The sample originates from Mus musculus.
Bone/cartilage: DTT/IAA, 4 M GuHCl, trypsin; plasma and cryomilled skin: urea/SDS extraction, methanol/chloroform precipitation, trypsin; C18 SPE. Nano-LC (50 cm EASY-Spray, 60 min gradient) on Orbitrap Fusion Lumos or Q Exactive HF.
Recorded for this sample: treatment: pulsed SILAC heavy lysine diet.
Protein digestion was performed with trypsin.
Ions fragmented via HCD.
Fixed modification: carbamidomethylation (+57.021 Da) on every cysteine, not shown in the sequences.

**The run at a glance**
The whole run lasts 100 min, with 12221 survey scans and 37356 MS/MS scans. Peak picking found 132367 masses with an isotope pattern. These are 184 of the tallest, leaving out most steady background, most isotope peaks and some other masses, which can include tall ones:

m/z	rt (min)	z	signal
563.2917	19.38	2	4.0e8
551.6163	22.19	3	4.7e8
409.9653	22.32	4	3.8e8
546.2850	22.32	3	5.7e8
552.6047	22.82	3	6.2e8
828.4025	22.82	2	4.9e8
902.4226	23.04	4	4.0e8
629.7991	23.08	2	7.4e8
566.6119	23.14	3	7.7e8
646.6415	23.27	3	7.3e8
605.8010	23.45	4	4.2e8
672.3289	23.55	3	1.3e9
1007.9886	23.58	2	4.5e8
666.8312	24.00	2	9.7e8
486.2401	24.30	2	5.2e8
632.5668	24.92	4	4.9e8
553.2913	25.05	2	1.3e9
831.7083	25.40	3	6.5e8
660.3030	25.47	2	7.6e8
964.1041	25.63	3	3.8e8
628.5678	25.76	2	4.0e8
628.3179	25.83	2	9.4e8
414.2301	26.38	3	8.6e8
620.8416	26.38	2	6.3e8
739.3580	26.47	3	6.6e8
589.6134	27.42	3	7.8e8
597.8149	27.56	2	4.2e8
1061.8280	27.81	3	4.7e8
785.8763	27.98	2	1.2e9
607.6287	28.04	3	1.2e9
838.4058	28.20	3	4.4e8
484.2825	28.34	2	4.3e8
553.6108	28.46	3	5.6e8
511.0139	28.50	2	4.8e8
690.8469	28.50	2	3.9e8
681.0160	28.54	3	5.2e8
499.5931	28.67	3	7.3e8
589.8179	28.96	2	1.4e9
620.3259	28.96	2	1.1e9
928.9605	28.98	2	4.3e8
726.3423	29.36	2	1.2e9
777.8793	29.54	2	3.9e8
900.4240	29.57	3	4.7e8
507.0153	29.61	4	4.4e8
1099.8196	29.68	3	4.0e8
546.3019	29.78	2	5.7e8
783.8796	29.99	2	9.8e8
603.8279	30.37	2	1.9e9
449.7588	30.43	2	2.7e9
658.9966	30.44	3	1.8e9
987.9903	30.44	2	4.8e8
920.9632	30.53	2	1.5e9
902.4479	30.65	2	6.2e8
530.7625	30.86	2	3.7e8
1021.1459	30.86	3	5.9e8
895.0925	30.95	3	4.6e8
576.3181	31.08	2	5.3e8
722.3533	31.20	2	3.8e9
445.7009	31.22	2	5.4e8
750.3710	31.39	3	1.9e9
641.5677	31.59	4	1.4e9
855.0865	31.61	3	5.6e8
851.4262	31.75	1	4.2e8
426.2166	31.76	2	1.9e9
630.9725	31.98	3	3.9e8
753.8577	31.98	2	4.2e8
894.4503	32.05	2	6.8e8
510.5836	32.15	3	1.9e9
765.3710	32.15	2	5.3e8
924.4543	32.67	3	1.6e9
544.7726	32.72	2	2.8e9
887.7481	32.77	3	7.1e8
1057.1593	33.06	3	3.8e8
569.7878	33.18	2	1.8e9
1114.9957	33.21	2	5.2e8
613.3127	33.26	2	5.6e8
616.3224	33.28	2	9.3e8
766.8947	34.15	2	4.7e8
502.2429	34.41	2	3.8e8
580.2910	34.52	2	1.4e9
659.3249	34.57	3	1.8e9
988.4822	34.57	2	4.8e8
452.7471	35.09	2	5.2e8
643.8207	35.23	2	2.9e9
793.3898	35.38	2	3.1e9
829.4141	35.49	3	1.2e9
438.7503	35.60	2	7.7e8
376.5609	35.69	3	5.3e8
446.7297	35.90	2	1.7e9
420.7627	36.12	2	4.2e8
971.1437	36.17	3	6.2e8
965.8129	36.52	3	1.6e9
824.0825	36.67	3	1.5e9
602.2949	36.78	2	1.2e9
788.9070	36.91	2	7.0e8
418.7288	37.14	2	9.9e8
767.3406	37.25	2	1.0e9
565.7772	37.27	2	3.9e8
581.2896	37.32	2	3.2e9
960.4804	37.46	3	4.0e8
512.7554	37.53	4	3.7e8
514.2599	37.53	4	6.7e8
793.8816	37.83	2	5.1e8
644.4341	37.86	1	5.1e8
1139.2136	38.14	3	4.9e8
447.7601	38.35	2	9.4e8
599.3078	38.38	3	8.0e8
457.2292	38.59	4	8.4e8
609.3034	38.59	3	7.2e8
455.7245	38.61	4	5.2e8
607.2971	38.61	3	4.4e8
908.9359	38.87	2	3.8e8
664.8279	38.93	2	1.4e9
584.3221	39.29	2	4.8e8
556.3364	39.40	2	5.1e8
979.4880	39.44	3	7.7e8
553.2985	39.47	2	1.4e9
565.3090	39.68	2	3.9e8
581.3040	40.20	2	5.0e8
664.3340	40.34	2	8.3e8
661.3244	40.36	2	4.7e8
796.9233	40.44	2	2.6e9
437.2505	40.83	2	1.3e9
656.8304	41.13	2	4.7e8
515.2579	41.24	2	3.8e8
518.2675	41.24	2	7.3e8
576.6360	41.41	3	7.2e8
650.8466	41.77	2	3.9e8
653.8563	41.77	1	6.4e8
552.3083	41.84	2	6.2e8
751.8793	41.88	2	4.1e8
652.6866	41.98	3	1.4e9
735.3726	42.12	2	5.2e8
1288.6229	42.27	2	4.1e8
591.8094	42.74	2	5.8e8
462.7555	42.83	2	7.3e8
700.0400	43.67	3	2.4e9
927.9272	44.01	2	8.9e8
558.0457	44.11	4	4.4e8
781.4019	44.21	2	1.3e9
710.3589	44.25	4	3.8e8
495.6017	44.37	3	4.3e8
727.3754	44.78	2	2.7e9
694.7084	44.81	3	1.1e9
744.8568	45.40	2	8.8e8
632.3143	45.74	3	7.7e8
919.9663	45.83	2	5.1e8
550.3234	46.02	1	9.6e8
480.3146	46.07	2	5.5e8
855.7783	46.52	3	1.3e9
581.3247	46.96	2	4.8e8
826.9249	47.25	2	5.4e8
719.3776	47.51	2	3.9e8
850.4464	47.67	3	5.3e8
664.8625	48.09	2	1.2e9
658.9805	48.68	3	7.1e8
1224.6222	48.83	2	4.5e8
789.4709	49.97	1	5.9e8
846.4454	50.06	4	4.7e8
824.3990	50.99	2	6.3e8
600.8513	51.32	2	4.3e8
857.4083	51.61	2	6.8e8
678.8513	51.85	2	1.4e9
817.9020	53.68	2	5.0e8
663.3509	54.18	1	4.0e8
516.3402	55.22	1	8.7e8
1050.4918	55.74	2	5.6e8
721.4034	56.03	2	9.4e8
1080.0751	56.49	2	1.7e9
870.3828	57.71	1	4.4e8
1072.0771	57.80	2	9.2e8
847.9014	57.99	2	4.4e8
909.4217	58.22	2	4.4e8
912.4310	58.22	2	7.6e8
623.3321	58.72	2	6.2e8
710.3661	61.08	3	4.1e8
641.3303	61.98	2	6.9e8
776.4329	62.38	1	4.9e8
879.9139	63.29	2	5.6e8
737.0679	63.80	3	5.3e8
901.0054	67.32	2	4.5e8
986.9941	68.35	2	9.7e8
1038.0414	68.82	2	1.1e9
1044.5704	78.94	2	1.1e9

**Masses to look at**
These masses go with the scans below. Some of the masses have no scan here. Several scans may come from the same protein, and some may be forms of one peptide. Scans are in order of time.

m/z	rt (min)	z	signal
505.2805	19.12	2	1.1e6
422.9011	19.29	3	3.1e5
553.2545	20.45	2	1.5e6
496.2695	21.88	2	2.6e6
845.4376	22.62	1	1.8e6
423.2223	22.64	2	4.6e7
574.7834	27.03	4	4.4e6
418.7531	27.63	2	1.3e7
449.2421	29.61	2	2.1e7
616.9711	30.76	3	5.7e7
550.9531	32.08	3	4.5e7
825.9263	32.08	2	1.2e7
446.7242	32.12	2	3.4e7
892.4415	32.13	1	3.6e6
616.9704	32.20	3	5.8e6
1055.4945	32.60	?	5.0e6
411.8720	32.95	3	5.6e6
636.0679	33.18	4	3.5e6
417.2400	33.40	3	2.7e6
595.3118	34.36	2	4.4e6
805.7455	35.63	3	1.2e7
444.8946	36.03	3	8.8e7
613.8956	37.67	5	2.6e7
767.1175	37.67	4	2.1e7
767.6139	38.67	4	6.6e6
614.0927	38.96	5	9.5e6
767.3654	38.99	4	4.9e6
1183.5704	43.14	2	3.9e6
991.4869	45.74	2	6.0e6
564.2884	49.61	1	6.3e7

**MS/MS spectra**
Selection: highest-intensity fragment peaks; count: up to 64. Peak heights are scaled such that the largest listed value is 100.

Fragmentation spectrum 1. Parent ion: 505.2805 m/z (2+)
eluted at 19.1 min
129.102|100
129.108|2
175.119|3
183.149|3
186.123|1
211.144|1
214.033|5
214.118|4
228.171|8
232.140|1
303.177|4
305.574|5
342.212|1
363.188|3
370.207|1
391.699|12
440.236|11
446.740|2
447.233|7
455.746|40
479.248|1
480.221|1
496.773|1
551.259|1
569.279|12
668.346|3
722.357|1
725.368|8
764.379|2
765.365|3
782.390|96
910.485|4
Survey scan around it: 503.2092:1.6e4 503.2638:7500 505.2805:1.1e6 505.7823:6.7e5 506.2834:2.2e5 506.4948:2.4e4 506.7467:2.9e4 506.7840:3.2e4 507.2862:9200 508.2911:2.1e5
Shortlist: {"VKGGVEHAGR": "confident, 99%"}
Protein: Matrix extracellular phosphoglycoprotein (Mepe, Q8K4L6)
Ions assigned: y1 175.12; int(KG) 186.12; b2-NH3 211.14; int(GGV) 214.12; b2 228.17; y2 232.14; y3 303.18; b4 342.21; y7^2 363.19; y8^2 391.70; y4 440.24; y9-H2O^2 446.74; y9-NH3^2 447.23; y9^2 455.75; y5 569.28; y6 668.35; y7 725.37; y8-H2O 764.38; y8-NH3 765.37; y8 782.39; y9 910.49

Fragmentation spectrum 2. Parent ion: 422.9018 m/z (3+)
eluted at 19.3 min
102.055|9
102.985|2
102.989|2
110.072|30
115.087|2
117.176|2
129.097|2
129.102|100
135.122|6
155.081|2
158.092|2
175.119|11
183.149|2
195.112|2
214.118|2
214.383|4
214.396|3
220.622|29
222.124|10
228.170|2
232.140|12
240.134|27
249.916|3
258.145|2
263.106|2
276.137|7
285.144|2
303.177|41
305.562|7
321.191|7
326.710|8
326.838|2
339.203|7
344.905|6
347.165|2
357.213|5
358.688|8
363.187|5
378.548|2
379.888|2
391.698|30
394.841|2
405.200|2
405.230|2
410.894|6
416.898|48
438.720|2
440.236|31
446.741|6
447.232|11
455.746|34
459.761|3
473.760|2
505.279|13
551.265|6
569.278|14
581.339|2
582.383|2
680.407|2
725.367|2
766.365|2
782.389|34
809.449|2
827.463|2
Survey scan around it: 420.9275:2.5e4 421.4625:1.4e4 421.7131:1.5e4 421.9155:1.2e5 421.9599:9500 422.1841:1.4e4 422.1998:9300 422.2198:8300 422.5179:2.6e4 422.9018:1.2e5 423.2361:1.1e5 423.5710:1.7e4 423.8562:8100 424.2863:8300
Against scan 1, the neutral mass is about 257.14 Da heavier. The peaks in common include scan 1's y3, y4, y5, y7, y7^2, y8, y8^2 and y9^2.
Shortlist: {"EKVKGGVEHAGR": "confident, 99%"}
Protein: Matrix extracellular phosphoglycoprotein (Mepe, Q8K4L6)
Ions assigned: a1 102.06; imm. H 110.07; y1-NH3 158.09; y1 175.12; int(GGV) 214.12; y4^2 220.62; int(KV) 228.17; y2 232.14; b2-H2O 240.13; b2 258.15; y5-H2O^2 276.14; y5^2 285.14; y3 303.18; b3-H2O 339.20; b3 357.21; y7^2 363.19; y11^3 379.89; y8^2 391.70; b8-H2O^2 405.23; p-H2O^3 416.90; y4 440.24; y9-H2O^2 446.74; y9-NH3^2 447.23; y9^2 455.75; b9-H2O^2 473.76; y10^2 505.28; y5-H2O 551.27; y5 569.28; b6-H2O 581.34; b7-H2O 680.41; y7 725.37; y8 782.39; b8-H2O 809.45; b8 827.46

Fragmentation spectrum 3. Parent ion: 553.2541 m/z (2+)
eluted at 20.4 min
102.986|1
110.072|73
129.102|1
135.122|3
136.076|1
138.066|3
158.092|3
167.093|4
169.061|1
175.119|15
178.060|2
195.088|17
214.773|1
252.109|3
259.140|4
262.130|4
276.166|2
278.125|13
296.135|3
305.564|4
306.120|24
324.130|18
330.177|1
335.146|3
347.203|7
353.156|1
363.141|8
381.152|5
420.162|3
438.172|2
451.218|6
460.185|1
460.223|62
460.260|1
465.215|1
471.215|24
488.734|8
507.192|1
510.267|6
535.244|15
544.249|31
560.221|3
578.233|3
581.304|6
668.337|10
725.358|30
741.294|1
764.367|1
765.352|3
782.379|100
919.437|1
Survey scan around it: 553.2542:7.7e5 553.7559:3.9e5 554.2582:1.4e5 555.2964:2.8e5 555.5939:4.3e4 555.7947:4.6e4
Shortlist: {"EGHGGSAYATR": "confident, 99%"}
Protein: Matrix extracellular phosphoglycoprotein (Mepe, Q8K4L6)
Ions assigned: imm. H 110.07; imm. Y 136.08; y1-NH3 158.09; int(GH-CO) 167.09; b2-H2O 169.06; y1 175.12; int(GH) 195.09; int(GHG) 252.11; y2-NH3 259.14; y2 276.17; a3 296.14; b3-H2O 306.12; b3 324.13; y3-NH3 330.18; y3 347.20; a4 353.16; b4-H2O 363.14; b4 381.15; b5-H2O 420.16; b5 438.17; y9-H2O^2 451.22; y9^2 460.22; y10^2 488.73; b6-H2O 507.19; y4 510.27; p-H2O^2 544.25; b7-H2O 578.23; y5 581.30; y6 668.34; y7 725.36; b8-H2O 741.29; y8-H2O 764.37; y8-NH3 765.35; y8 782.38; y9 919.44

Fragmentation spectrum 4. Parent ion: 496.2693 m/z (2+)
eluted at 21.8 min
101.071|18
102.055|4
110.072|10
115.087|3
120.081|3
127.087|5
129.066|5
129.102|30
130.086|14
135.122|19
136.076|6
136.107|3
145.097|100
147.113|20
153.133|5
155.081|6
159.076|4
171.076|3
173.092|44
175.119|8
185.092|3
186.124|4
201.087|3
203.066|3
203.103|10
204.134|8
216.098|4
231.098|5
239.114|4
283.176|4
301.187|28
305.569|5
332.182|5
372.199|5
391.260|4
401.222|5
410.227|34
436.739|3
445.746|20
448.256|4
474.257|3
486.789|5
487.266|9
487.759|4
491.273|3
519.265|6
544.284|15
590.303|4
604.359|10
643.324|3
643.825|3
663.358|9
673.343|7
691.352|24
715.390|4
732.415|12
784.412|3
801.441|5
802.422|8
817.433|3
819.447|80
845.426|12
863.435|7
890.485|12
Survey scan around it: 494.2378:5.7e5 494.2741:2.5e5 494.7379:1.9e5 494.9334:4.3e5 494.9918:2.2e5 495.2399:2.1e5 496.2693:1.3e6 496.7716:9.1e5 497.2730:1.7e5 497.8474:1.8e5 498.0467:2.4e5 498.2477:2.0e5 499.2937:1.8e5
Shortlist: {"TASQRFPGK": "confident, 99%"}
Protein: Matrix extracellular phosphoglycoprotein (Mepe, Q8K4L6)
Ions assigned: imm. Q 101.07; imm. F 120.08; y1-H2O 129.10; y1-NH3 130.09; a2 145.10; y1 147.11; b2-H2O 155.08; int(AS) 159.08; b2 173.09; y2-H2O 186.12; y2 204.13; int(SQ) 216.10; y3-H2O 283.18; y3 301.19; int(SQR) 372.20; y7-H2O^2 401.22; y7^2 410.23; y8-H2O^2 436.74; y8^2 445.75; y4 448.26; p-H2O^2 487.27; p-NH3^2 487.76; int(SQRF) 519.27; b5 544.28; y5 604.36; a6 663.36; b6-H2O 673.34; b6 691.35; y6-NH3 715.39; y6 732.42; y7-H2O 801.44; y7-NH3 802.42; a8 817.43; y7 819.45; b8 845.43; y8 890.49

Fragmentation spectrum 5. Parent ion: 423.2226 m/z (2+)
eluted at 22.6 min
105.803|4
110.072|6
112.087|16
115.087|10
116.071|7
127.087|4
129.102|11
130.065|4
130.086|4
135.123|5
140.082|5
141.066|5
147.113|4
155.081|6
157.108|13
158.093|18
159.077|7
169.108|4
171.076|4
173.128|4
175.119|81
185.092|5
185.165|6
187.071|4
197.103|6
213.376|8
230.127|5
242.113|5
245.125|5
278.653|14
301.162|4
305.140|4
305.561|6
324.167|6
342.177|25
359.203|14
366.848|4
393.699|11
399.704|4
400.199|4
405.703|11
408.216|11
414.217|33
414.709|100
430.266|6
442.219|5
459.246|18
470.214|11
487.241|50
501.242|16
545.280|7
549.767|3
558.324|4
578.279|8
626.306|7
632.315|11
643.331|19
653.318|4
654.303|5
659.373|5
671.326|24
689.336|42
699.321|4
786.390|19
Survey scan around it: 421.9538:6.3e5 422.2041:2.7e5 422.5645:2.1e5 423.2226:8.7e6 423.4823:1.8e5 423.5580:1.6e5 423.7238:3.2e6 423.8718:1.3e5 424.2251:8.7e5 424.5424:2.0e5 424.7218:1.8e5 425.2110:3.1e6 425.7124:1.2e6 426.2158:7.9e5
Shortlist: {"RGSWPSR": "confident, 99%"}
Protein: Matrix extracellular phosphoglycoprotein (Mepe, Q8K4L6)
Ions assigned: imm. R-NH3 112.09; y1-H2O 157.11; y1-NH3 158.09; y1 175.12; int(PS) 185.09; b2-NH3 197.10; y2-NH3 245.13; b3 301.16; y3-NH3 342.18; y3 359.20; p-H2O^2 414.22; p-NH3^2 414.71; a4 459.25; b4-NH3 470.21; b4 487.24; y4 545.28; y5 632.32; a6 643.33; b6-H2O 653.32; b6-NH3 654.30; b6 671.33; y6 689.34

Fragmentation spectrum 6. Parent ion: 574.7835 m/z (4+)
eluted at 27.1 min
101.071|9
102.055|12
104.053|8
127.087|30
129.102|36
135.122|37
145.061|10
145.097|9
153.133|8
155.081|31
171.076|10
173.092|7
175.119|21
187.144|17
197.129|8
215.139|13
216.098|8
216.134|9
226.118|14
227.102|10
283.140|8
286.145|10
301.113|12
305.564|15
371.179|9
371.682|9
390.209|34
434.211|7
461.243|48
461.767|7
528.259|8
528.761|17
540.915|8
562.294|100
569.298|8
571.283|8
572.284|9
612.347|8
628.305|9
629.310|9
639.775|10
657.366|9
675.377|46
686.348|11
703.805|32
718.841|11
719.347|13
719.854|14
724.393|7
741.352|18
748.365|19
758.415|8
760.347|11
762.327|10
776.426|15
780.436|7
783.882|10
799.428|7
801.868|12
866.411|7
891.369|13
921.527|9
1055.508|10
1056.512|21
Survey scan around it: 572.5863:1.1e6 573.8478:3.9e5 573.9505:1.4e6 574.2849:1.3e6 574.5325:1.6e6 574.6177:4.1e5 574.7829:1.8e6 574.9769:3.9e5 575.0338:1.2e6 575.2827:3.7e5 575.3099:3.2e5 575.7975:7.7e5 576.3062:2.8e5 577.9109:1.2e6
Shortlist: {"GSSSKDAEESKGN(+0.98)QLTLTASQR isolated at M+1": "fairly confident, 85%"}
Protein: Matrix extracellular phosphoglycoprotein (Mepe, Q8K4L6)
Ions assigned: imm. Q 101.07; imm. E 102.06; b2 145.06; int(TA-CO) 145.10; int(TA-H2O) 155.08; int(TA) 173.09; y1 175.12; int(LT-CO) 187.14; int(LT-H2O) 197.13; int(LT) 215.14; int(SQ) 216.10; int(SK) 216.13; b4-H2O 301.11; y3 390.21; y4 461.24; b16^3 540.92; y5 562.29; b13^2 639.78; y6-H2O 657.37; y6 675.38; b14^2 703.81; y7-H2O 758.42; b15^2 760.35; b8 762.33; y7 776.43; b16-H2O^2 801.87; b9 891.37

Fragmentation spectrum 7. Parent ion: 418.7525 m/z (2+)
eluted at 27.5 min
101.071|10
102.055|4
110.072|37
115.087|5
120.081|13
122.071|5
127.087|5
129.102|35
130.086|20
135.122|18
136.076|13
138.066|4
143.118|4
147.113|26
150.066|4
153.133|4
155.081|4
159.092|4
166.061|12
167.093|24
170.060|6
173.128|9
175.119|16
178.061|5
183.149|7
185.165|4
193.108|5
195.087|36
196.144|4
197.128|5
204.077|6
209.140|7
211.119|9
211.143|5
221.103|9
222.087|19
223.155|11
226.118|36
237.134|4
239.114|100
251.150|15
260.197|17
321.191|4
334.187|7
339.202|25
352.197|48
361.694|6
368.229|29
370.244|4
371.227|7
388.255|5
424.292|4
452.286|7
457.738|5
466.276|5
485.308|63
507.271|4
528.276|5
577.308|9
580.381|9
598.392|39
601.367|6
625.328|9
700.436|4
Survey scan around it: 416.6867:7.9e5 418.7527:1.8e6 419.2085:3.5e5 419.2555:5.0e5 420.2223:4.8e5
Shortlist: {"THLPQIK": "confident, 99%"}
Protein: Matrix extracellular phosphoglycoprotein (Mepe, Q8K4L6)
Ions assigned: imm. Q 101.07; imm. H 110.07; y1-H2O 129.10; y1-NH3 130.09; y1 147.11; int(LP-CO) 183.15; a2 211.12; int(LP) 211.14; b2-H2O 221.10; int(HL-CO) 223.16; int(PQ) 226.12; b2 239.11; int(HL) 251.15; y2 260.20; b3-H2O 334.19; int(LPQ) 339.20; b3 352.20; y6^2 368.23; y3-H2O 370.24; y3-NH3 371.23; y3 388.26; int(LPQI) 452.29; y4 485.31; b5 577.31; y5 598.39

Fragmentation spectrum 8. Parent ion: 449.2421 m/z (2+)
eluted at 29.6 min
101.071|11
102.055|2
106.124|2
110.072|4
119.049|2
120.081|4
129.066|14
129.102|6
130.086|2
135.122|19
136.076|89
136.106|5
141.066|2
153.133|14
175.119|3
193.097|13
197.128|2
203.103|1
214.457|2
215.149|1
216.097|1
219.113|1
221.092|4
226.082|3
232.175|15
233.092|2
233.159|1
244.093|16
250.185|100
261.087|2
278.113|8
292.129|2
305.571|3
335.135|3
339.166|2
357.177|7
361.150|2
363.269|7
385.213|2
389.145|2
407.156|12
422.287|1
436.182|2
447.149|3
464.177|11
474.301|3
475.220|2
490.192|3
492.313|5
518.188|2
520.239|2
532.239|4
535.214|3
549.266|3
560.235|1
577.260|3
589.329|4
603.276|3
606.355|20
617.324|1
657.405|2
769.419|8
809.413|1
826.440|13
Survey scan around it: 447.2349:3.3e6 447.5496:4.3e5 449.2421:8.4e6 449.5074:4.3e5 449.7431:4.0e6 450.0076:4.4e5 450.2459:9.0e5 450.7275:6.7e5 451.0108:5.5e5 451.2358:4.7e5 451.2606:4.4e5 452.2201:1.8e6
Shortlist: {"AGYNEIPK(+6.02)": "confident, 99%"}
Protein: Matrix extracellular phosphoglycoprotein (Mepe, Q8K4L6)
Ions assigned: a2 101.07; imm. E 102.06; b2 129.07; y1-H2O 135.12; imm. Y 136.08; y1-NH3 136.11; y1 153.13; int(GY-CO) 193.10; int(NE-CO) 216.10; int(GY) 221.09; int(NE-H2O) 226.08; y2-H2O 232.18; y2-NH3 233.16; int(NE) 244.09; y2 250.19; int(YN) 278.11; b3 292.13; int(GYN) 335.14; int(NEI-H2O) 339.17; int(NEI) 357.18; y3 363.27; y6^2 385.21; b4-NH3 389.15; int(YNE) 407.16; int(GYNE) 464.18; y4-H2O 474.30; y4 492.31; b5-NH3 518.19; int(YNEI) 520.24; b5 535.21; y5-NH3 589.33; y5 606.36; y6 769.42; y7-NH3 809.41; y7 826.44

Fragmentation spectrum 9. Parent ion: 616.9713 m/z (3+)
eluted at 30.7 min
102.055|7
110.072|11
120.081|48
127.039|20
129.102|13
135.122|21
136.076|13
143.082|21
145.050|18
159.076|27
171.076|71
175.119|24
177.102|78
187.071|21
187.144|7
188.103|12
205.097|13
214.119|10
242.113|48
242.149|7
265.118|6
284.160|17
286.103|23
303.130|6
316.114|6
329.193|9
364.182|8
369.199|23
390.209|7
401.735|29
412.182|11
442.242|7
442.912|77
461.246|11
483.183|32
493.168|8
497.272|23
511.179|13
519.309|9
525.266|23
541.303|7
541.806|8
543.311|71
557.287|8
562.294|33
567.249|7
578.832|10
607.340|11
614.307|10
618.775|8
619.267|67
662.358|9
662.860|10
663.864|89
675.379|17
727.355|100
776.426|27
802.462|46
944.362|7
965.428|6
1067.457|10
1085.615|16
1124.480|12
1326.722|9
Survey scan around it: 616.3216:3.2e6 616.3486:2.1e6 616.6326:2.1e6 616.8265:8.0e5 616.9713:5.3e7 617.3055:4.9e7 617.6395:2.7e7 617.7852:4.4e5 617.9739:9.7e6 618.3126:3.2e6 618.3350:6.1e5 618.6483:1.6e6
Shortlist: {"DAEESKGN(+0.98)QLTLTASQR": "tentative, 60%", "DAEESKGNQ(+0.98)LTLTASQR": "doubtful, 20%", "DAEESKGNQLTLTASQR isolated at M+1": "doubtful, 10%"}
The 1 Da shift has two readings: isotope or deamidation.
Protein: Matrix extracellular phosphoglycoprotein (Mepe, Q8K4L6)
Ions assigned (top candidate): imm. E 102.06; a2 159.08; y1 175.12; b2 187.07; b3 316.11; y3 390.21; y4 461.25; y5 562.29; y6 675.38; y7 776.43

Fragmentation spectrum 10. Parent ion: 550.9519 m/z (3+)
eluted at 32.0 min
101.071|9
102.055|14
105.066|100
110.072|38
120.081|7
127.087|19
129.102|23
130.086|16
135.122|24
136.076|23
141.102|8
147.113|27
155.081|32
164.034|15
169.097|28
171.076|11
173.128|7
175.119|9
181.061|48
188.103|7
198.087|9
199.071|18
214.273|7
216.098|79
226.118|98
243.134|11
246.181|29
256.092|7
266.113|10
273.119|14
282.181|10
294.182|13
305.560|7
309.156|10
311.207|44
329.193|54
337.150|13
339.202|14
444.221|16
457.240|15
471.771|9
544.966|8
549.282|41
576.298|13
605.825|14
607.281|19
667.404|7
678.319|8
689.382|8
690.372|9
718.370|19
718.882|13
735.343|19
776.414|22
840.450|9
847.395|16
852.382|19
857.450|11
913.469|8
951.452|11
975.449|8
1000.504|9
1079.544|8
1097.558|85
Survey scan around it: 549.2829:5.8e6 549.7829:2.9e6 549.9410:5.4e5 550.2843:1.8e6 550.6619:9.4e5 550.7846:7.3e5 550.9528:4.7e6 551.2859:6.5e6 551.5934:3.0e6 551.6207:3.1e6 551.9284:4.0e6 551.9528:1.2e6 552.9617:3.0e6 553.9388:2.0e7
Shortlist: {"SQGPALPSHSLSNEVK": "confident, 99%"}
Protein: Matrix extracellular phosphoglycoprotein (Mepe, Q8K4L6)
Ions assigned: imm. Q 101.07; imm. E 102.06; imm. H 110.07; y1-H2O 129.10; y1-NH3 130.09; y1 147.11; a2 188.10; b2-H2O 198.09; b2-NH3 199.07; b2 216.10; int(GPA) 226.12; y2 246.18; b3-NH3 256.09; b3 273.12; int(PAL) 282.18; int(GPAL) 339.20; y8^2 457.24; y10^2 549.28; y5 576.30; y11^2 605.83; y6 689.38; y7 776.41; y8 913.47; y9 1000.50; y10-H2O 1079.54; y10 1097.56
Probable second peptide in the scan: IFRDGEEAGAYDGPR, charge 3, m/z 551.59; its peaks: y1 175.12; y3 329.19; y4 444.22; y5 607.28; y6 678.32; y7 735.34; b7 847.40; b9 975.45

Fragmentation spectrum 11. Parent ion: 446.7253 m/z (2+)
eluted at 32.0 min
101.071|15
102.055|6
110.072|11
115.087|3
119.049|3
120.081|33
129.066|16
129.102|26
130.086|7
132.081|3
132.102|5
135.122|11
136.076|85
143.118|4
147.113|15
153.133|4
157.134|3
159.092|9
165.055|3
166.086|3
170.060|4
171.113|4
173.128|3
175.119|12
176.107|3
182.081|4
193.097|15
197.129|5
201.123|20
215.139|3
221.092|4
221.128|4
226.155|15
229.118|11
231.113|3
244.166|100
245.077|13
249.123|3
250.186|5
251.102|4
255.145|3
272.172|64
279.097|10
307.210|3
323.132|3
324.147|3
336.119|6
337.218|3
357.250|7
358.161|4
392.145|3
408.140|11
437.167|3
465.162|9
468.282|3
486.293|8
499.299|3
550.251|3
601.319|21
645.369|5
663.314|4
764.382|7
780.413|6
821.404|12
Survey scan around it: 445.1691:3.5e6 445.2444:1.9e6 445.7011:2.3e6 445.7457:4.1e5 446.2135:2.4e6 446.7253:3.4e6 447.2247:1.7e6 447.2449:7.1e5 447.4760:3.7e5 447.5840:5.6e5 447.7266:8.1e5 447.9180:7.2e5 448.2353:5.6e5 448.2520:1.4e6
Compared with scan 8, the neutral mass is about 5.03 Da lighter. Shared peaks include scan 8's b2. Shifted by that mass: that scan's y5 to 601.32, y6 to 764.38, y7 to 821.40.
Shortlist: {"AGYN(+0.98)EIPK": "confident, 99%"}
Protein: Matrix extracellular phosphoglycoprotein (Mepe, Q8K4L6)
Ions assigned: a2 101.07; imm. E 102.06; b2 129.07; y1-H2O 129.10; y1-NH3 130.09; imm. Y 136.08; y1 147.11; int(GY-CO) 193.10; int(GY) 221.09; y2-H2O 226.16; y2 244.17; int(N(+0.98)E) 245.08; int(YN(+0.98)-CO) 251.10; int(YN(+0.98)) 279.10; int(GYN(+0.98)) 336.12; y3 357.25; int(N(+0.98)EI) 358.16; int(YN(+0.98)E) 408.14; int(GYN(+0.98)E) 465.16; y4-H2O 468.28; y4 486.29; y5 601.32; y6 764.38; y7 821.40

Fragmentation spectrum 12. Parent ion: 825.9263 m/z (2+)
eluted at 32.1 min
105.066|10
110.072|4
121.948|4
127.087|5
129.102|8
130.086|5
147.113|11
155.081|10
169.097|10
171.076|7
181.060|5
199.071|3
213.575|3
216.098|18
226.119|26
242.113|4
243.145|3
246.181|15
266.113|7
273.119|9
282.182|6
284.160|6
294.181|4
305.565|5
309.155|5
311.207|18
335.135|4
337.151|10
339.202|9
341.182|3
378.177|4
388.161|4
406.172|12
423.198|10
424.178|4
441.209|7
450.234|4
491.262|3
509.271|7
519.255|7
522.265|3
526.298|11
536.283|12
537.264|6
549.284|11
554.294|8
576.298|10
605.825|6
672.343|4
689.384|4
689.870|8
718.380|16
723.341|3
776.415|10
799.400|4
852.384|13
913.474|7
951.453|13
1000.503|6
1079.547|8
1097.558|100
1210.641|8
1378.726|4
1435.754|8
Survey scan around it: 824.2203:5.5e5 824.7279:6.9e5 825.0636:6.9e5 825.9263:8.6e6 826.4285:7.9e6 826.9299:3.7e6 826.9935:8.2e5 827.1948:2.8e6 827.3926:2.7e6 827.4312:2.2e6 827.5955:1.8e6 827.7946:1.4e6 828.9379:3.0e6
Same neutral mass as scan 10, in a different charge state and at about the same time. Recurring here: scan 10's y5, y6, y7, y8, y9, y10, y10^2 and y11^2.
Shortlist: {"SQGPALPSHSLSNEVK": "confident, 99%"}
Protein: Matrix extracellular phosphoglycoprotein (Mepe, Q8K4L6)
Ions assigned: imm. H 110.07; int(GP-CO) 127.09; y1-H2O 129.10; y1-NH3 130.09; y1 147.11; int(GP) 155.08; int(PA) 169.10; b2-NH3 199.07; b2 216.10; int(GPA) 226.12; y2 246.18; b3 273.12; int(PAL) 282.18; int(GPAL) 339.20; b5-H2O 423.20; b5-NH3 424.18; b5 441.21; int(PSHSL) 522.27; a6 526.30; b6-H2O 536.28; b6-NH3 537.26; y10^2 549.28; b6 554.29; y5 576.30; y11^2 605.83; y6 689.38; y13^2 689.87; y14^2 718.38; y7 776.42; y8 913.47; y9 1000.50; y10-H2O 1079.55; y10 1097.56; y11 1210.64; y13 1378.73; y14 1435.75

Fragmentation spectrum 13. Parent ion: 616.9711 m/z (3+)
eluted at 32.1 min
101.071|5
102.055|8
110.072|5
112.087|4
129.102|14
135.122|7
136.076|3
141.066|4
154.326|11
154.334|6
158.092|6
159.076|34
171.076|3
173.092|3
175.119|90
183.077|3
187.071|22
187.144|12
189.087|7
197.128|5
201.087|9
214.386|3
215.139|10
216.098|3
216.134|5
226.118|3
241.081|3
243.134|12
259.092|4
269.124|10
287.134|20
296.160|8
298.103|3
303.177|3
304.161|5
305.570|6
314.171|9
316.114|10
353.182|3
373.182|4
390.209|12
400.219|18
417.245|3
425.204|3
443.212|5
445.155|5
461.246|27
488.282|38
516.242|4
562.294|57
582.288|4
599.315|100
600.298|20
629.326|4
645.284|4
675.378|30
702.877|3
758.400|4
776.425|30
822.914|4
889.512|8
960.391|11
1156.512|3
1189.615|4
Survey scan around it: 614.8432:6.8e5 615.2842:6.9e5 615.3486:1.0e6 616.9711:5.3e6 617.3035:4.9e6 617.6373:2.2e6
Shortlist: {"DAEESKGN(+0.98)QLTLTASQR": "leaning, 75%", "DAEESKGNQ(+0.98)LTLTASQR": "doubtful, 20%"}
These differ only in where the modification sits.
Protein: Matrix extracellular phosphoglycoprotein (Mepe, Q8K4L6)
Ions assigned (top candidate): imm. Q 101.07; imm. E 102.06; imm. R-NH3 112.09; y1-NH3 158.09; a2 159.08; int(TA) 173.09; y1 175.12; int(AE-H2O) 183.08; b2 187.07; int(LT-CO) 187.14; int(LT-H2O) 197.13; int(AE) 201.09; int(LT) 215.14; int(SQ) 216.10; int(SK) 216.13; int(EE-H2O) 241.08; int(EE) 259.09; int(ASQ-H2O) 269.12; int(ASQ) 287.13; b3-H2O 298.10; y2 303.18; b3 316.11; y3-NH3 373.18; y3 390.21; b4 445.16; y4 461.25; y5 562.29; y6 675.38; y13^2 702.88; y7 776.43; y15-H2O^2 822.91; y8 889.51; b9 960.39; b11-H2O 1156.51; y11 1189.62

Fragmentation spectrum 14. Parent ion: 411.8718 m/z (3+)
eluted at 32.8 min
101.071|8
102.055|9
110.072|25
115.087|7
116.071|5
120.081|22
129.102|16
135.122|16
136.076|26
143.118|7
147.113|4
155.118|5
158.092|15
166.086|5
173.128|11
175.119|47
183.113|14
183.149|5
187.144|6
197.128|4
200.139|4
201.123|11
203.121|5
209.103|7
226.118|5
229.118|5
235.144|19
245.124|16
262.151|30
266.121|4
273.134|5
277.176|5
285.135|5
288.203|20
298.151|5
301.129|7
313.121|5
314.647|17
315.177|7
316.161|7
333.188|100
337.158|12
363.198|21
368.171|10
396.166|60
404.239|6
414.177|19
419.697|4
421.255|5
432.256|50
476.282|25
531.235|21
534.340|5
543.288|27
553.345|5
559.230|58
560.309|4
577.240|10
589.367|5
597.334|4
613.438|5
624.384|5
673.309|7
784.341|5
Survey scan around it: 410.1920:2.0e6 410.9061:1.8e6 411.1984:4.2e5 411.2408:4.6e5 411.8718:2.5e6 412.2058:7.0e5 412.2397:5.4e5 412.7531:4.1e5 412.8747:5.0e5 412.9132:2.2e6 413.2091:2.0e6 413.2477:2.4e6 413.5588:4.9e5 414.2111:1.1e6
Shortlist: {"EFHYPQVASR": "confident, 99%"}
Protein: Matrix extracellular phosphoglycoprotein (Mepe, Q8K4L6)
Ions assigned: imm. Q 101.07; a1 102.06; imm. H 110.07; imm. F 120.08; imm. Y 136.08; y1-NH3 158.09; y1 175.12; int(PQ) 226.12; y2-NH3 245.12; y2 262.15; int(HY-CO) 273.13; int(FH) 285.14; int(HY) 301.13; y3-H2O 315.18; y3-NH3 316.16; y3 333.19; b3-H2O 396.17; b3 414.18; y4 432.26; y5-NH3 543.29; b4-H2O 559.23; y5 560.31; b4 577.24; b6-H2O 784.34

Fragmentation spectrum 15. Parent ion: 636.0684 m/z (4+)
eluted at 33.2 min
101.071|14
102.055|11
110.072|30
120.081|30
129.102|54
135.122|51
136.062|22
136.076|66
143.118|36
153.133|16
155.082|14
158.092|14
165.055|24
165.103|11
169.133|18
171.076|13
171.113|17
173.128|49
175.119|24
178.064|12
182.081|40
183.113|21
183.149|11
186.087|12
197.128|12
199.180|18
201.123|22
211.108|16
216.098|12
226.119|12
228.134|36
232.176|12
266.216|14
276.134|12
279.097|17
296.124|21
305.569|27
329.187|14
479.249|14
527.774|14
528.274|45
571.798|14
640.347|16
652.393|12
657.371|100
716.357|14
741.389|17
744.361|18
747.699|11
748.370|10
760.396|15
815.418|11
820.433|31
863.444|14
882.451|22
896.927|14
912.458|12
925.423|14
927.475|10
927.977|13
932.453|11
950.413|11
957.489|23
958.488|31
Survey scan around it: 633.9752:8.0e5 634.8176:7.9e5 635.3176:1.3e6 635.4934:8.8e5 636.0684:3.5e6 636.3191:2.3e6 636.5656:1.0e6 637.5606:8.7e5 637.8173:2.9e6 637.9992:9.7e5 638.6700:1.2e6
Shortlist: {"INAGSQN(+0.98)AHQGKVEFHYPQVASR isolated at M+2": "leaning, 65%", "INAGSQ(+0.98)NAHQGKVEFHYPQVASR isolated at M+2": "doubtful, 15%"}
Protein: Matrix extracellular phosphoglycoprotein (Mepe, Q8K4L6), if the peptide is right
Ions assigned (top candidate): imm. Q 101.07; imm. E 102.06; imm. H 110.07; imm. F 120.08; imm. Y 136.08; y1-NH3 158.09; y1 175.12; b2-NH3 211.11; int(AGS) 216.10; b2 228.13; y6^2 329.19; y8^2 479.25; y6-NH3 640.35; y6 657.37; y20^3 747.70; y7 820.43; y16^2 927.48; y16^2 13C 927.98; y8 957.49; y8 13C 958.49

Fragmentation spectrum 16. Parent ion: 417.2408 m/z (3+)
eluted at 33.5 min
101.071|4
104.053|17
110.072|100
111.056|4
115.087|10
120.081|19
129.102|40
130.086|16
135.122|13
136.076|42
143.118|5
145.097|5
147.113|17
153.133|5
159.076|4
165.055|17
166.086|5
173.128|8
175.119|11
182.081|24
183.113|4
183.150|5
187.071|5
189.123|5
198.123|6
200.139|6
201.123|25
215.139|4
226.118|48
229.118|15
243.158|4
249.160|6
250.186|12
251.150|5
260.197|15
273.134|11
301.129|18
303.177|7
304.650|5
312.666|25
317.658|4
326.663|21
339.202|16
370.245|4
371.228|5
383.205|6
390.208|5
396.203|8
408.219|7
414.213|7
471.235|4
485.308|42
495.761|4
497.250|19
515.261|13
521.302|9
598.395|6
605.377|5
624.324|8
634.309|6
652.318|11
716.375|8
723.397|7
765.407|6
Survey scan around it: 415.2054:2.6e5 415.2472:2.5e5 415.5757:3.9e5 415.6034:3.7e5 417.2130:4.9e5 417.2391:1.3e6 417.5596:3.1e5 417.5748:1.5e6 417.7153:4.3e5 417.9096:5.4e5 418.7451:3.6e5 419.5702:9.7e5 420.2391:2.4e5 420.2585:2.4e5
Against scan 7, this peptide measures about 413.21 Da heavier. Recurring here: scan 7's y1, y2, y4 and y5. Shifted by that mass: that scan's b2 to 652.32 (b5 here), b3 to 765.41 (b6 here).
Shortlist: {"HYLTHLPQIK": "confident, 99%"}
Protein: Matrix extracellular phosphoglycoprotein (Mepe, Q8K4L6)
Ions assigned: imm. Q 101.07; imm. H 110.07; y1-H2O 129.10; y1-NH3 130.09; imm. Y 136.08; y1 147.11; int(PQ-CO) 198.12; int(LT) 215.14; int(PQ) 226.12; y4^2 243.16; int(HL) 251.15; y2 260.20; a2 273.13; b2 301.13; b5-H2O^2 317.66; b5^2 326.66; int(LPQ) 339.20; y3-H2O 370.25; y3-NH3 371.23; b6^2 383.21; b3-H2O 396.20; b3 414.21; y4 485.31; b8^2 495.76; b4-H2O 497.25; b4 515.26; y5 598.40; a5 624.32; b5-H2O 634.31; b5 652.32; b6 765.41

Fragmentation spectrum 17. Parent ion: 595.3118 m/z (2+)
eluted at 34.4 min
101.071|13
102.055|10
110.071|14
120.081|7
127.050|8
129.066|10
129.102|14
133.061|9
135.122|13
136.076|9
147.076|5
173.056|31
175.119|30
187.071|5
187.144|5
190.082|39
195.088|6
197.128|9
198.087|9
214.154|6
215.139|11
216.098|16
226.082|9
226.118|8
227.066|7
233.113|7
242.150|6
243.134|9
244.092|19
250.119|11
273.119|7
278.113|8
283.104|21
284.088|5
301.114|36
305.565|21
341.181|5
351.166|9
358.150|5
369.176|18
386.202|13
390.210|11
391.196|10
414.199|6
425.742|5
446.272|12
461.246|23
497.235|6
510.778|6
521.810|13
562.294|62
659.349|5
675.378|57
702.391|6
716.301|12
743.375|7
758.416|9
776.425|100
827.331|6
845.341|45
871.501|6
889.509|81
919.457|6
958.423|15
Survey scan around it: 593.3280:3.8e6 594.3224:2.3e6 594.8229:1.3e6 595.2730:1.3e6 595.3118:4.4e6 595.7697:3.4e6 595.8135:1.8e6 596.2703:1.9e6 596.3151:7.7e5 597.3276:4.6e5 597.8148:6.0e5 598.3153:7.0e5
Shortlist: {"GN(+0.98)QLTLTASQR": "confident, 98%"}
Protein: Matrix extracellular phosphoglycoprotein (Mepe, Q8K4L6)
Ions assigned: imm. Q 101.07; b2 173.06; y1 175.12; int(LT-CO) 187.14; int(LT-H2O) 197.13; int(SQ-H2O) 198.09; int(QL-CO) 214.15; int(LT) 215.14; int(SQ) 216.10; int(QL) 242.15; int(N(+0.98)Q) 244.09; a3 273.12; b3-H2O 283.10; b3-NH3 284.09; b3 301.11; a4 386.20; y3 390.21; b4 414.20; y4 461.25; b5-H2O 497.24; y5 562.29; y6 675.38; y7-H2O 758.42; y7 776.43; y8-H2O 871.50; y8 889.51

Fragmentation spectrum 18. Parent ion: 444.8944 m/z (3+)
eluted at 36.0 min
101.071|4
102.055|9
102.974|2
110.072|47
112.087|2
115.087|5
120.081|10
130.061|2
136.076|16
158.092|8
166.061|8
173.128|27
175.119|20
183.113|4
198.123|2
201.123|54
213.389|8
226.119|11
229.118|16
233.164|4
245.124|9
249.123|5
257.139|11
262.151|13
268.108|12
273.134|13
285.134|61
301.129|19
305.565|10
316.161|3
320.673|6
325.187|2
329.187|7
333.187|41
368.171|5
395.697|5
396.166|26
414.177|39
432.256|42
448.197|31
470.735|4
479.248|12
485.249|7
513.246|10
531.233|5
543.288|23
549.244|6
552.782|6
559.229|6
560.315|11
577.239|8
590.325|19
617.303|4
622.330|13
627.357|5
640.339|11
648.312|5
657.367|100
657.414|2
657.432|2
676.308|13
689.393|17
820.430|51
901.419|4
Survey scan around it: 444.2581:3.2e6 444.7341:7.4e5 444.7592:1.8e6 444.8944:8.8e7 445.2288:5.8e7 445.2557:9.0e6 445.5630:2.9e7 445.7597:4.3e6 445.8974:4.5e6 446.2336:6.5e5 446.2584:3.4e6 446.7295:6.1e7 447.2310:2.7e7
Compared with scan 14, the neutral mass is about 99.07 Da heavier. Recurring here: scan 14's y1, y2, y3, y4 and y5. Moved by the same mass: that scan's b3 to 513.25 (b4 here), b4 to 676.31 (b5 here).
Shortlist: {"VEFHYPQVASR": "confident, 99%"}
Protein: Matrix extracellular phosphoglycoprotein (Mepe, Q8K4L6)
Ions assigned: imm. Q 101.07; imm. E 102.06; imm. H 110.07; imm. R-NH3 112.09; imm. F 120.08; imm. Y 136.08; y1-NH3 158.09; y1 175.12; int(PQ-CO) 198.12; a2 201.12; int(PQ) 226.12; b2 229.12; y2-NH3 245.12; int(FH-CO) 257.14; y2 262.15; int(HY-CO) 273.13; int(FH) 285.13; int(HY) 301.13; y3-NH3 316.16; y6-NH3^2 320.67; int(PQV) 325.19; y6^2 329.19; y3 333.19; int(EFH-H2O) 396.17; int(EFH) 414.18; y4 432.26; int(FHY) 448.20; y8-NH3^2 470.74; y8^2 479.25; a4 485.25; b4 513.25; y5-NH3 543.29; y9^2 552.78; y5 560.32; int(EFHY) 577.24; y10^2 617.30; y6-NH3 640.34; a5 648.31; y6 657.37; b5 676.31; y7 820.43; b7 901.42

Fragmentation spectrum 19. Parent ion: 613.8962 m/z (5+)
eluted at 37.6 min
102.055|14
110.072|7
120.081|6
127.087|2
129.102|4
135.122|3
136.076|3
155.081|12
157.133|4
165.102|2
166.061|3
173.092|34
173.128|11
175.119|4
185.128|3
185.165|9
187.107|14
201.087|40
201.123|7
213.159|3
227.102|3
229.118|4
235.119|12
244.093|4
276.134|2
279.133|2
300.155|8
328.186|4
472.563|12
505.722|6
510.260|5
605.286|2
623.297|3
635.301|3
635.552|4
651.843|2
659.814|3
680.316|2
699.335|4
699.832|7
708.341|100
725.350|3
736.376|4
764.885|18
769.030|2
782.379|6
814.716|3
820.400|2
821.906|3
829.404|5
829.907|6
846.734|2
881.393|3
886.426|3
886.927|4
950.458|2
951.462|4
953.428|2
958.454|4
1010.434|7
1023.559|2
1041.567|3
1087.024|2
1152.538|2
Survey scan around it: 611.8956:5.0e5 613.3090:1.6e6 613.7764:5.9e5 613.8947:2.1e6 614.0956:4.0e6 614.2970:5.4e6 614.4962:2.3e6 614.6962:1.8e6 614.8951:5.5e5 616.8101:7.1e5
Relative to scan 3, this peptide measures about 1959.95 Da heavier. The peaks in common include that scan's y1, y7 and y8.
Shortlist: {"AEVIDPHMSGLGSNEIPGREGHGGSAYATR": "confident, 99%"}
Protein: Matrix extracellular phosphoglycoprotein (Mepe, Q8K4L6)
Ions assigned: imm. E 102.06; imm. H 110.07; int(PG-CO) 127.09; imm. Y 136.08; int(PG) 155.08; y3-H2O^2 165.10; a2 173.09; y1 175.12; int(VI-CO) 185.17; b2 201.09; int(EV-CO) 201.12; int(VI) 213.16; int(EV) 229.12; int(PH) 235.12; int(NE) 244.09; b3 300.16; int(VID) 328.19; y14^3 472.56; int(PHMSGL) 623.30; y13^2 659.81; y14-H2O^2 699.34; y14-NH3^2 699.83; y14^2 708.34; y7 725.35; y15^2 764.89; y8 782.38; y16-H2O^2 820.40; y16^2 829.40; y16^2 13C 829.91; y25^3 846.73; y17^2 886.43; y17^2 13C 886.93; y19^2 958.45; y22^2 1087.02; y23^2 1152.54

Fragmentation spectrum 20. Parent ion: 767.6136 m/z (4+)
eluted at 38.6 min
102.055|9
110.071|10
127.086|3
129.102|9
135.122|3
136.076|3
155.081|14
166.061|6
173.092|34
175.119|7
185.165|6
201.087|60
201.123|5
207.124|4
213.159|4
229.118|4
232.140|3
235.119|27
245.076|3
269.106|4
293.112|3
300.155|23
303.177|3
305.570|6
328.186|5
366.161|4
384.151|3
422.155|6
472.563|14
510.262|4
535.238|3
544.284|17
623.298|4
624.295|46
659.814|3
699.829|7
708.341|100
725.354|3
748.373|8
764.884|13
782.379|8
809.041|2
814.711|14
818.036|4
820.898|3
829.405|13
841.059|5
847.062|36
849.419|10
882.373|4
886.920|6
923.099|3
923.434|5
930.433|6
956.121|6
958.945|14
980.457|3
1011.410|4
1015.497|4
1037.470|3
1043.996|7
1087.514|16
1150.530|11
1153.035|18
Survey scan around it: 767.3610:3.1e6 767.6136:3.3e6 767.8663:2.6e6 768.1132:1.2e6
Shortlist: {"AEVIDPHMSGLGSN(+0.98)EIPGREGHGGSAYATR isolated at M+1": "fairly confident, 90%"}
Protein: Matrix extracellular phosphoglycoprotein (Mepe, Q8K4L6)
Ions assigned: imm. E 102.06; imm. H 110.07; int(PG-CO) 127.09; imm. Y 136.08; int(PG) 155.08; a2 173.09; y1 175.12; int(VI-CO) 185.17; b2 201.09; int(EV-CO) 201.12; int(PH-CO) 207.12; int(VI) 213.16; int(EV) 229.12; int(PH) 235.12; int(N(+0.98)E) 245.08; int(HM) 269.11; b3 300.16; int(VID) 328.19; int(PHM) 366.16; y14^3 472.56; y4 510.26; int(PHMSGL) 623.30; y13^2 659.81; y14-NH3^2 699.83; y14^2 708.34; y7 725.35; y15^2 764.88; y8 782.38; y24^3 814.71; y16-NH3^2 820.90; y16^2 829.41; y25^3 847.06; y17^2 886.92; y27^3 923.10; y27^3 13C 923.43; y18^2 930.43; y28^3 956.12; y19^2 958.95; b9 980.46; b10 1037.47; y21^2 1044.00; y22^2 1087.51; y23^2 1153.04

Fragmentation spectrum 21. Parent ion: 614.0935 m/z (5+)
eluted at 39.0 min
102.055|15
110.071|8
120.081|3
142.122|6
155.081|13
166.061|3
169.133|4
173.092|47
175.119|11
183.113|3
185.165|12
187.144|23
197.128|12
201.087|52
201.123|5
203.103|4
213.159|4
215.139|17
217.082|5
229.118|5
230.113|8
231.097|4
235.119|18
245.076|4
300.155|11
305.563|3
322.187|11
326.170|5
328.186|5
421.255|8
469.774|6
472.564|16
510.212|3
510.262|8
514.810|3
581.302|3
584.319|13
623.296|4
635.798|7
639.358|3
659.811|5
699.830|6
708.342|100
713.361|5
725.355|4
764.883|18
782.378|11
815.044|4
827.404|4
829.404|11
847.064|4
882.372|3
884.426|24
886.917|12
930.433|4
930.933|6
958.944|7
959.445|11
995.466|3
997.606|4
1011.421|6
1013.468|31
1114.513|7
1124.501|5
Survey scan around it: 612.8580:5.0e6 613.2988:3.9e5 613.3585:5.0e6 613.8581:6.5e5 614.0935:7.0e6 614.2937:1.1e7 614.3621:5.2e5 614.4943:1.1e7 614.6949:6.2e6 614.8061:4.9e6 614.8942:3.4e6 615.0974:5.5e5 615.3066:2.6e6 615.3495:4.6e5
Against scan 19, this peptide measures about 0.99 Da heavier. Shared peaks include scan 19's y1, y7, y8, y13^2, y14^2, y14^3, y15^2 and y16^2. Shifted by that mass, divided by the ion's charge: that scan's y17^2 to 886.92, y19^2 to 958.94, y25^3 to 847.06.
Shortlist: {"AEVIDPHMSGLGSN(+0.98)EIPGREGHGGSAYATR": "confident, 98%"}
Protein: Matrix extracellular phosphoglycoprotein (Mepe, Q8K4L6)
Ions assigned: imm. E 102.06; imm. H 110.07; int(PG) 155.08; a2 173.09; y1 175.12; int(VI-CO) 185.17; b2 201.09; int(EV-CO) 201.12; int(VI) 213.16; int(N(+0.98)E-CO) 217.08; int(EV) 229.12; int(PH) 235.12; int(N(+0.98)E) 245.08; b3 300.16; int(IDP) 326.17; int(VID) 328.19; y14^3 472.56; int(PHMSG) 510.21; y4 510.26; y5 581.30; int(PHMSGL) 623.30; y13^2 659.81; y14-NH3^2 699.83; y14^2 708.34; y7 725.36; y15^2 764.88; y8 782.38; y16^2 829.40; y25^3 847.06; y17^2 886.92; y18^2 930.43; y18^2 13C 930.93; y19^2 958.94; y19^2 13C 959.45

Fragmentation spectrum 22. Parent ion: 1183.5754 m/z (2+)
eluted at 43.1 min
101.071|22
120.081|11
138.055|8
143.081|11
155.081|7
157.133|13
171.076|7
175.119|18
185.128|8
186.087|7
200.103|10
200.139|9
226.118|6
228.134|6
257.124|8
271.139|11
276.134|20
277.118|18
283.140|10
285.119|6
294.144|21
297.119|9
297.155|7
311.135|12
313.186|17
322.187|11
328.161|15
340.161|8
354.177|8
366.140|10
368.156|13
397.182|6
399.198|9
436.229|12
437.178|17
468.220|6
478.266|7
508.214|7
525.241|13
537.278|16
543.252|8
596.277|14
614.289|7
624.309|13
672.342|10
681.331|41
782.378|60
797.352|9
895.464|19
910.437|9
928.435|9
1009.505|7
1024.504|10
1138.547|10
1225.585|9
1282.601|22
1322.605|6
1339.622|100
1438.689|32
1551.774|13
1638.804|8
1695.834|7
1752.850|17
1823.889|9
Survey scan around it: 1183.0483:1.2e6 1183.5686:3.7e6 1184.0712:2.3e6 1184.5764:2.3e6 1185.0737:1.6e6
Shortlist: {"AAQGAGSAGGSLVGGSNEITGSTNFR": "confident, 99%"}
Protein: Matrix extracellular phosphoglycoprotein (Mepe, Q8K4L6)
Ions assigned: imm. Q 101.07; imm. F 120.08; b2 143.08; y1 175.12; int(QG) 186.09; int(AQ) 200.10; int(AQG) 257.12; b3 271.14; b4-NH3 311.14; y2 322.19; b4 328.16; b5 399.20; y3 436.23; b7-H2O 525.24; y4 537.28; b7 543.25; b8-H2O 596.28; b8 614.29; y5 624.31; y6 681.33; y7 782.38; b11-H2O 797.35; y8 895.46; b12-H2O 910.44; b13-H2O 1009.51; y9 1024.50; y10 1138.55; y11 1225.59; y12 1282.60; y13-NH3 1322.61; y13 1339.62; y14 1438.69; y15 1551.77; y16 1638.80; y17 1695.83; y18 1752.85; y19 1823.89

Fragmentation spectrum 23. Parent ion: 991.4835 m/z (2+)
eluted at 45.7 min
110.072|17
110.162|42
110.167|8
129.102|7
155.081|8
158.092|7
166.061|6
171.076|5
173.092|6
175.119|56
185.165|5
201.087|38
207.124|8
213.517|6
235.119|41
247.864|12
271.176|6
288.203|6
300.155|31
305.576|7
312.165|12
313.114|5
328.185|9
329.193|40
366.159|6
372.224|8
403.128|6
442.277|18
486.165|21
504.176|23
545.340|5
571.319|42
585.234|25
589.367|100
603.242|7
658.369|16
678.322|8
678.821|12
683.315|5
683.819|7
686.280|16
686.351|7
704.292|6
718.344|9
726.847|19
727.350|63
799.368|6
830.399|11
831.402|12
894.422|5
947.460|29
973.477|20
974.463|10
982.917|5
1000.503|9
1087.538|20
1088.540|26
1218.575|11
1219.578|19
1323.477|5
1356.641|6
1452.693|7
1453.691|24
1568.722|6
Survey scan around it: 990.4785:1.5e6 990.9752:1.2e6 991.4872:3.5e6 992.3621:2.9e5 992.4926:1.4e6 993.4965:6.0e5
Shortlist: {"AEVIDPHMSGLGSN(+0.98)EIPGR isolated at M+2": "tentative, 40%"}
Protein: Matrix extracellular phosphoglycoprotein (Mepe, Q8K4L6), if the peptide is right
Ions assigned: imm. H 110.07; y1-NH3 158.09; a2 173.09; y1 175.12; b2 201.09; b3 300.16; y3-NH3 312.17; int(VID) 328.19; y3 329.19; int(PHM) 366.16; y4 442.28; y5 571.32; y13^2 678.32; y13^2 13C 678.82; y6 686.35; y14^2 726.85; y14^2 13C 727.35; y8 830.40; y8 13C 831.40; b18-H2O^2 894.42; y10 1000.50; y11 1087.54; y11 13C 1088.54; y12 1218.58; y12 13C 1219.58; y14 1452.69; y14 13C 1453.69

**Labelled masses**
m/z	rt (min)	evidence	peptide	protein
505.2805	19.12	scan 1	VKGGVEHAGR	Mepe
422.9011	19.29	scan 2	EKVKGGVEHAGR	Mepe
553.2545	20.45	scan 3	EGHGGSAYATR	Mepe
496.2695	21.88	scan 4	TASQRFPGK	Mepe
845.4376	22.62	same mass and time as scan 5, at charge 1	RGSWPSR	Mepe
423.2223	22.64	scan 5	RGSWPSR	Mepe
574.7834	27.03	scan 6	GSSSKDAEESKGN(+0.98)QLTLTASQR isolated at M+1	Mepe
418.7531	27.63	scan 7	THLPQIK	Mepe
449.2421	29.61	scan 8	AGYNEIPK(+6.02)	Mepe
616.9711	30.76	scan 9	DAEESKGN(+0.98)QLTLTASQR (uncertain)	Mepe
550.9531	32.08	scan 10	SQGPALPSHSLSNEVK	Mepe
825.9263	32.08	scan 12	SQGPALPSHSLSNEVK	Mepe
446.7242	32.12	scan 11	AGYN(+0.98)EIPK	Mepe
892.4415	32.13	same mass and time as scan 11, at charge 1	AGYN(+0.98)EIPK	Mepe
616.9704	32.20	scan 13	DAEESKGN(+0.98)QLTLTASQR (site uncertain)	Mepe
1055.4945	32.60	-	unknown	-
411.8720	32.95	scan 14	EFHYPQVASR	Mepe
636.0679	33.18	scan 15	INAGSQN(+0.98)AHQGKVEFHYPQVASR isolated at M+2 (uncertain)	Mepe, if the peptide is right
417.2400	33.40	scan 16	HYLTHLPQIK	Mepe
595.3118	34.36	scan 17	GN(+0.98)QLTLTASQR	Mepe
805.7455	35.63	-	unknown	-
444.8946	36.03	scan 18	VEFHYPQVASR	Mepe
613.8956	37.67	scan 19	AEVIDPHMSGLGSNEIPGREGHGGSAYATR	Mepe
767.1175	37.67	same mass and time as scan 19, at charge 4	AEVIDPHMSGLGSNEIPGREGHGGSAYATR	Mepe
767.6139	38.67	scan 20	AEVIDPHMSGLGSN(+0.98)EIPGREGHGGSAYATR isolated at M+1	Mepe
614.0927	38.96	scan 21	AEVIDPHMSGLGSN(+0.98)EIPGREGHGGSAYATR	Mepe
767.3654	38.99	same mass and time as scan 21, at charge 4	AEVIDPHMSGLGSN(+0.98)EIPGREGHGGSAYATR	Mepe
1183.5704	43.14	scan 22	AAQGAGSAGGSLVGGSNEITGSTNFR	Mepe
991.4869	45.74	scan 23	AEVIDPHMSGLGSN(+0.98)EIPGR isolated at M+2 (only a guess)	Mepe, if the peptide is right
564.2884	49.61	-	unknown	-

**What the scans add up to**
- Scans 1, 2, 3, 4, 5, 6, 7, 8, 9, 10, 11, 12, 13, 14, 16, 17, 18, 19, 20, 21 and 22: 16 peptides of Matrix extracellular phosphoglycoprotein (Mepe, Q8K4L6). These scans cover residues 157-166, 225-254, 257-282, 304-334, 338-363, 366-381 and 405-411 of its 441 residues. Scans 15 and 23 may belong here too.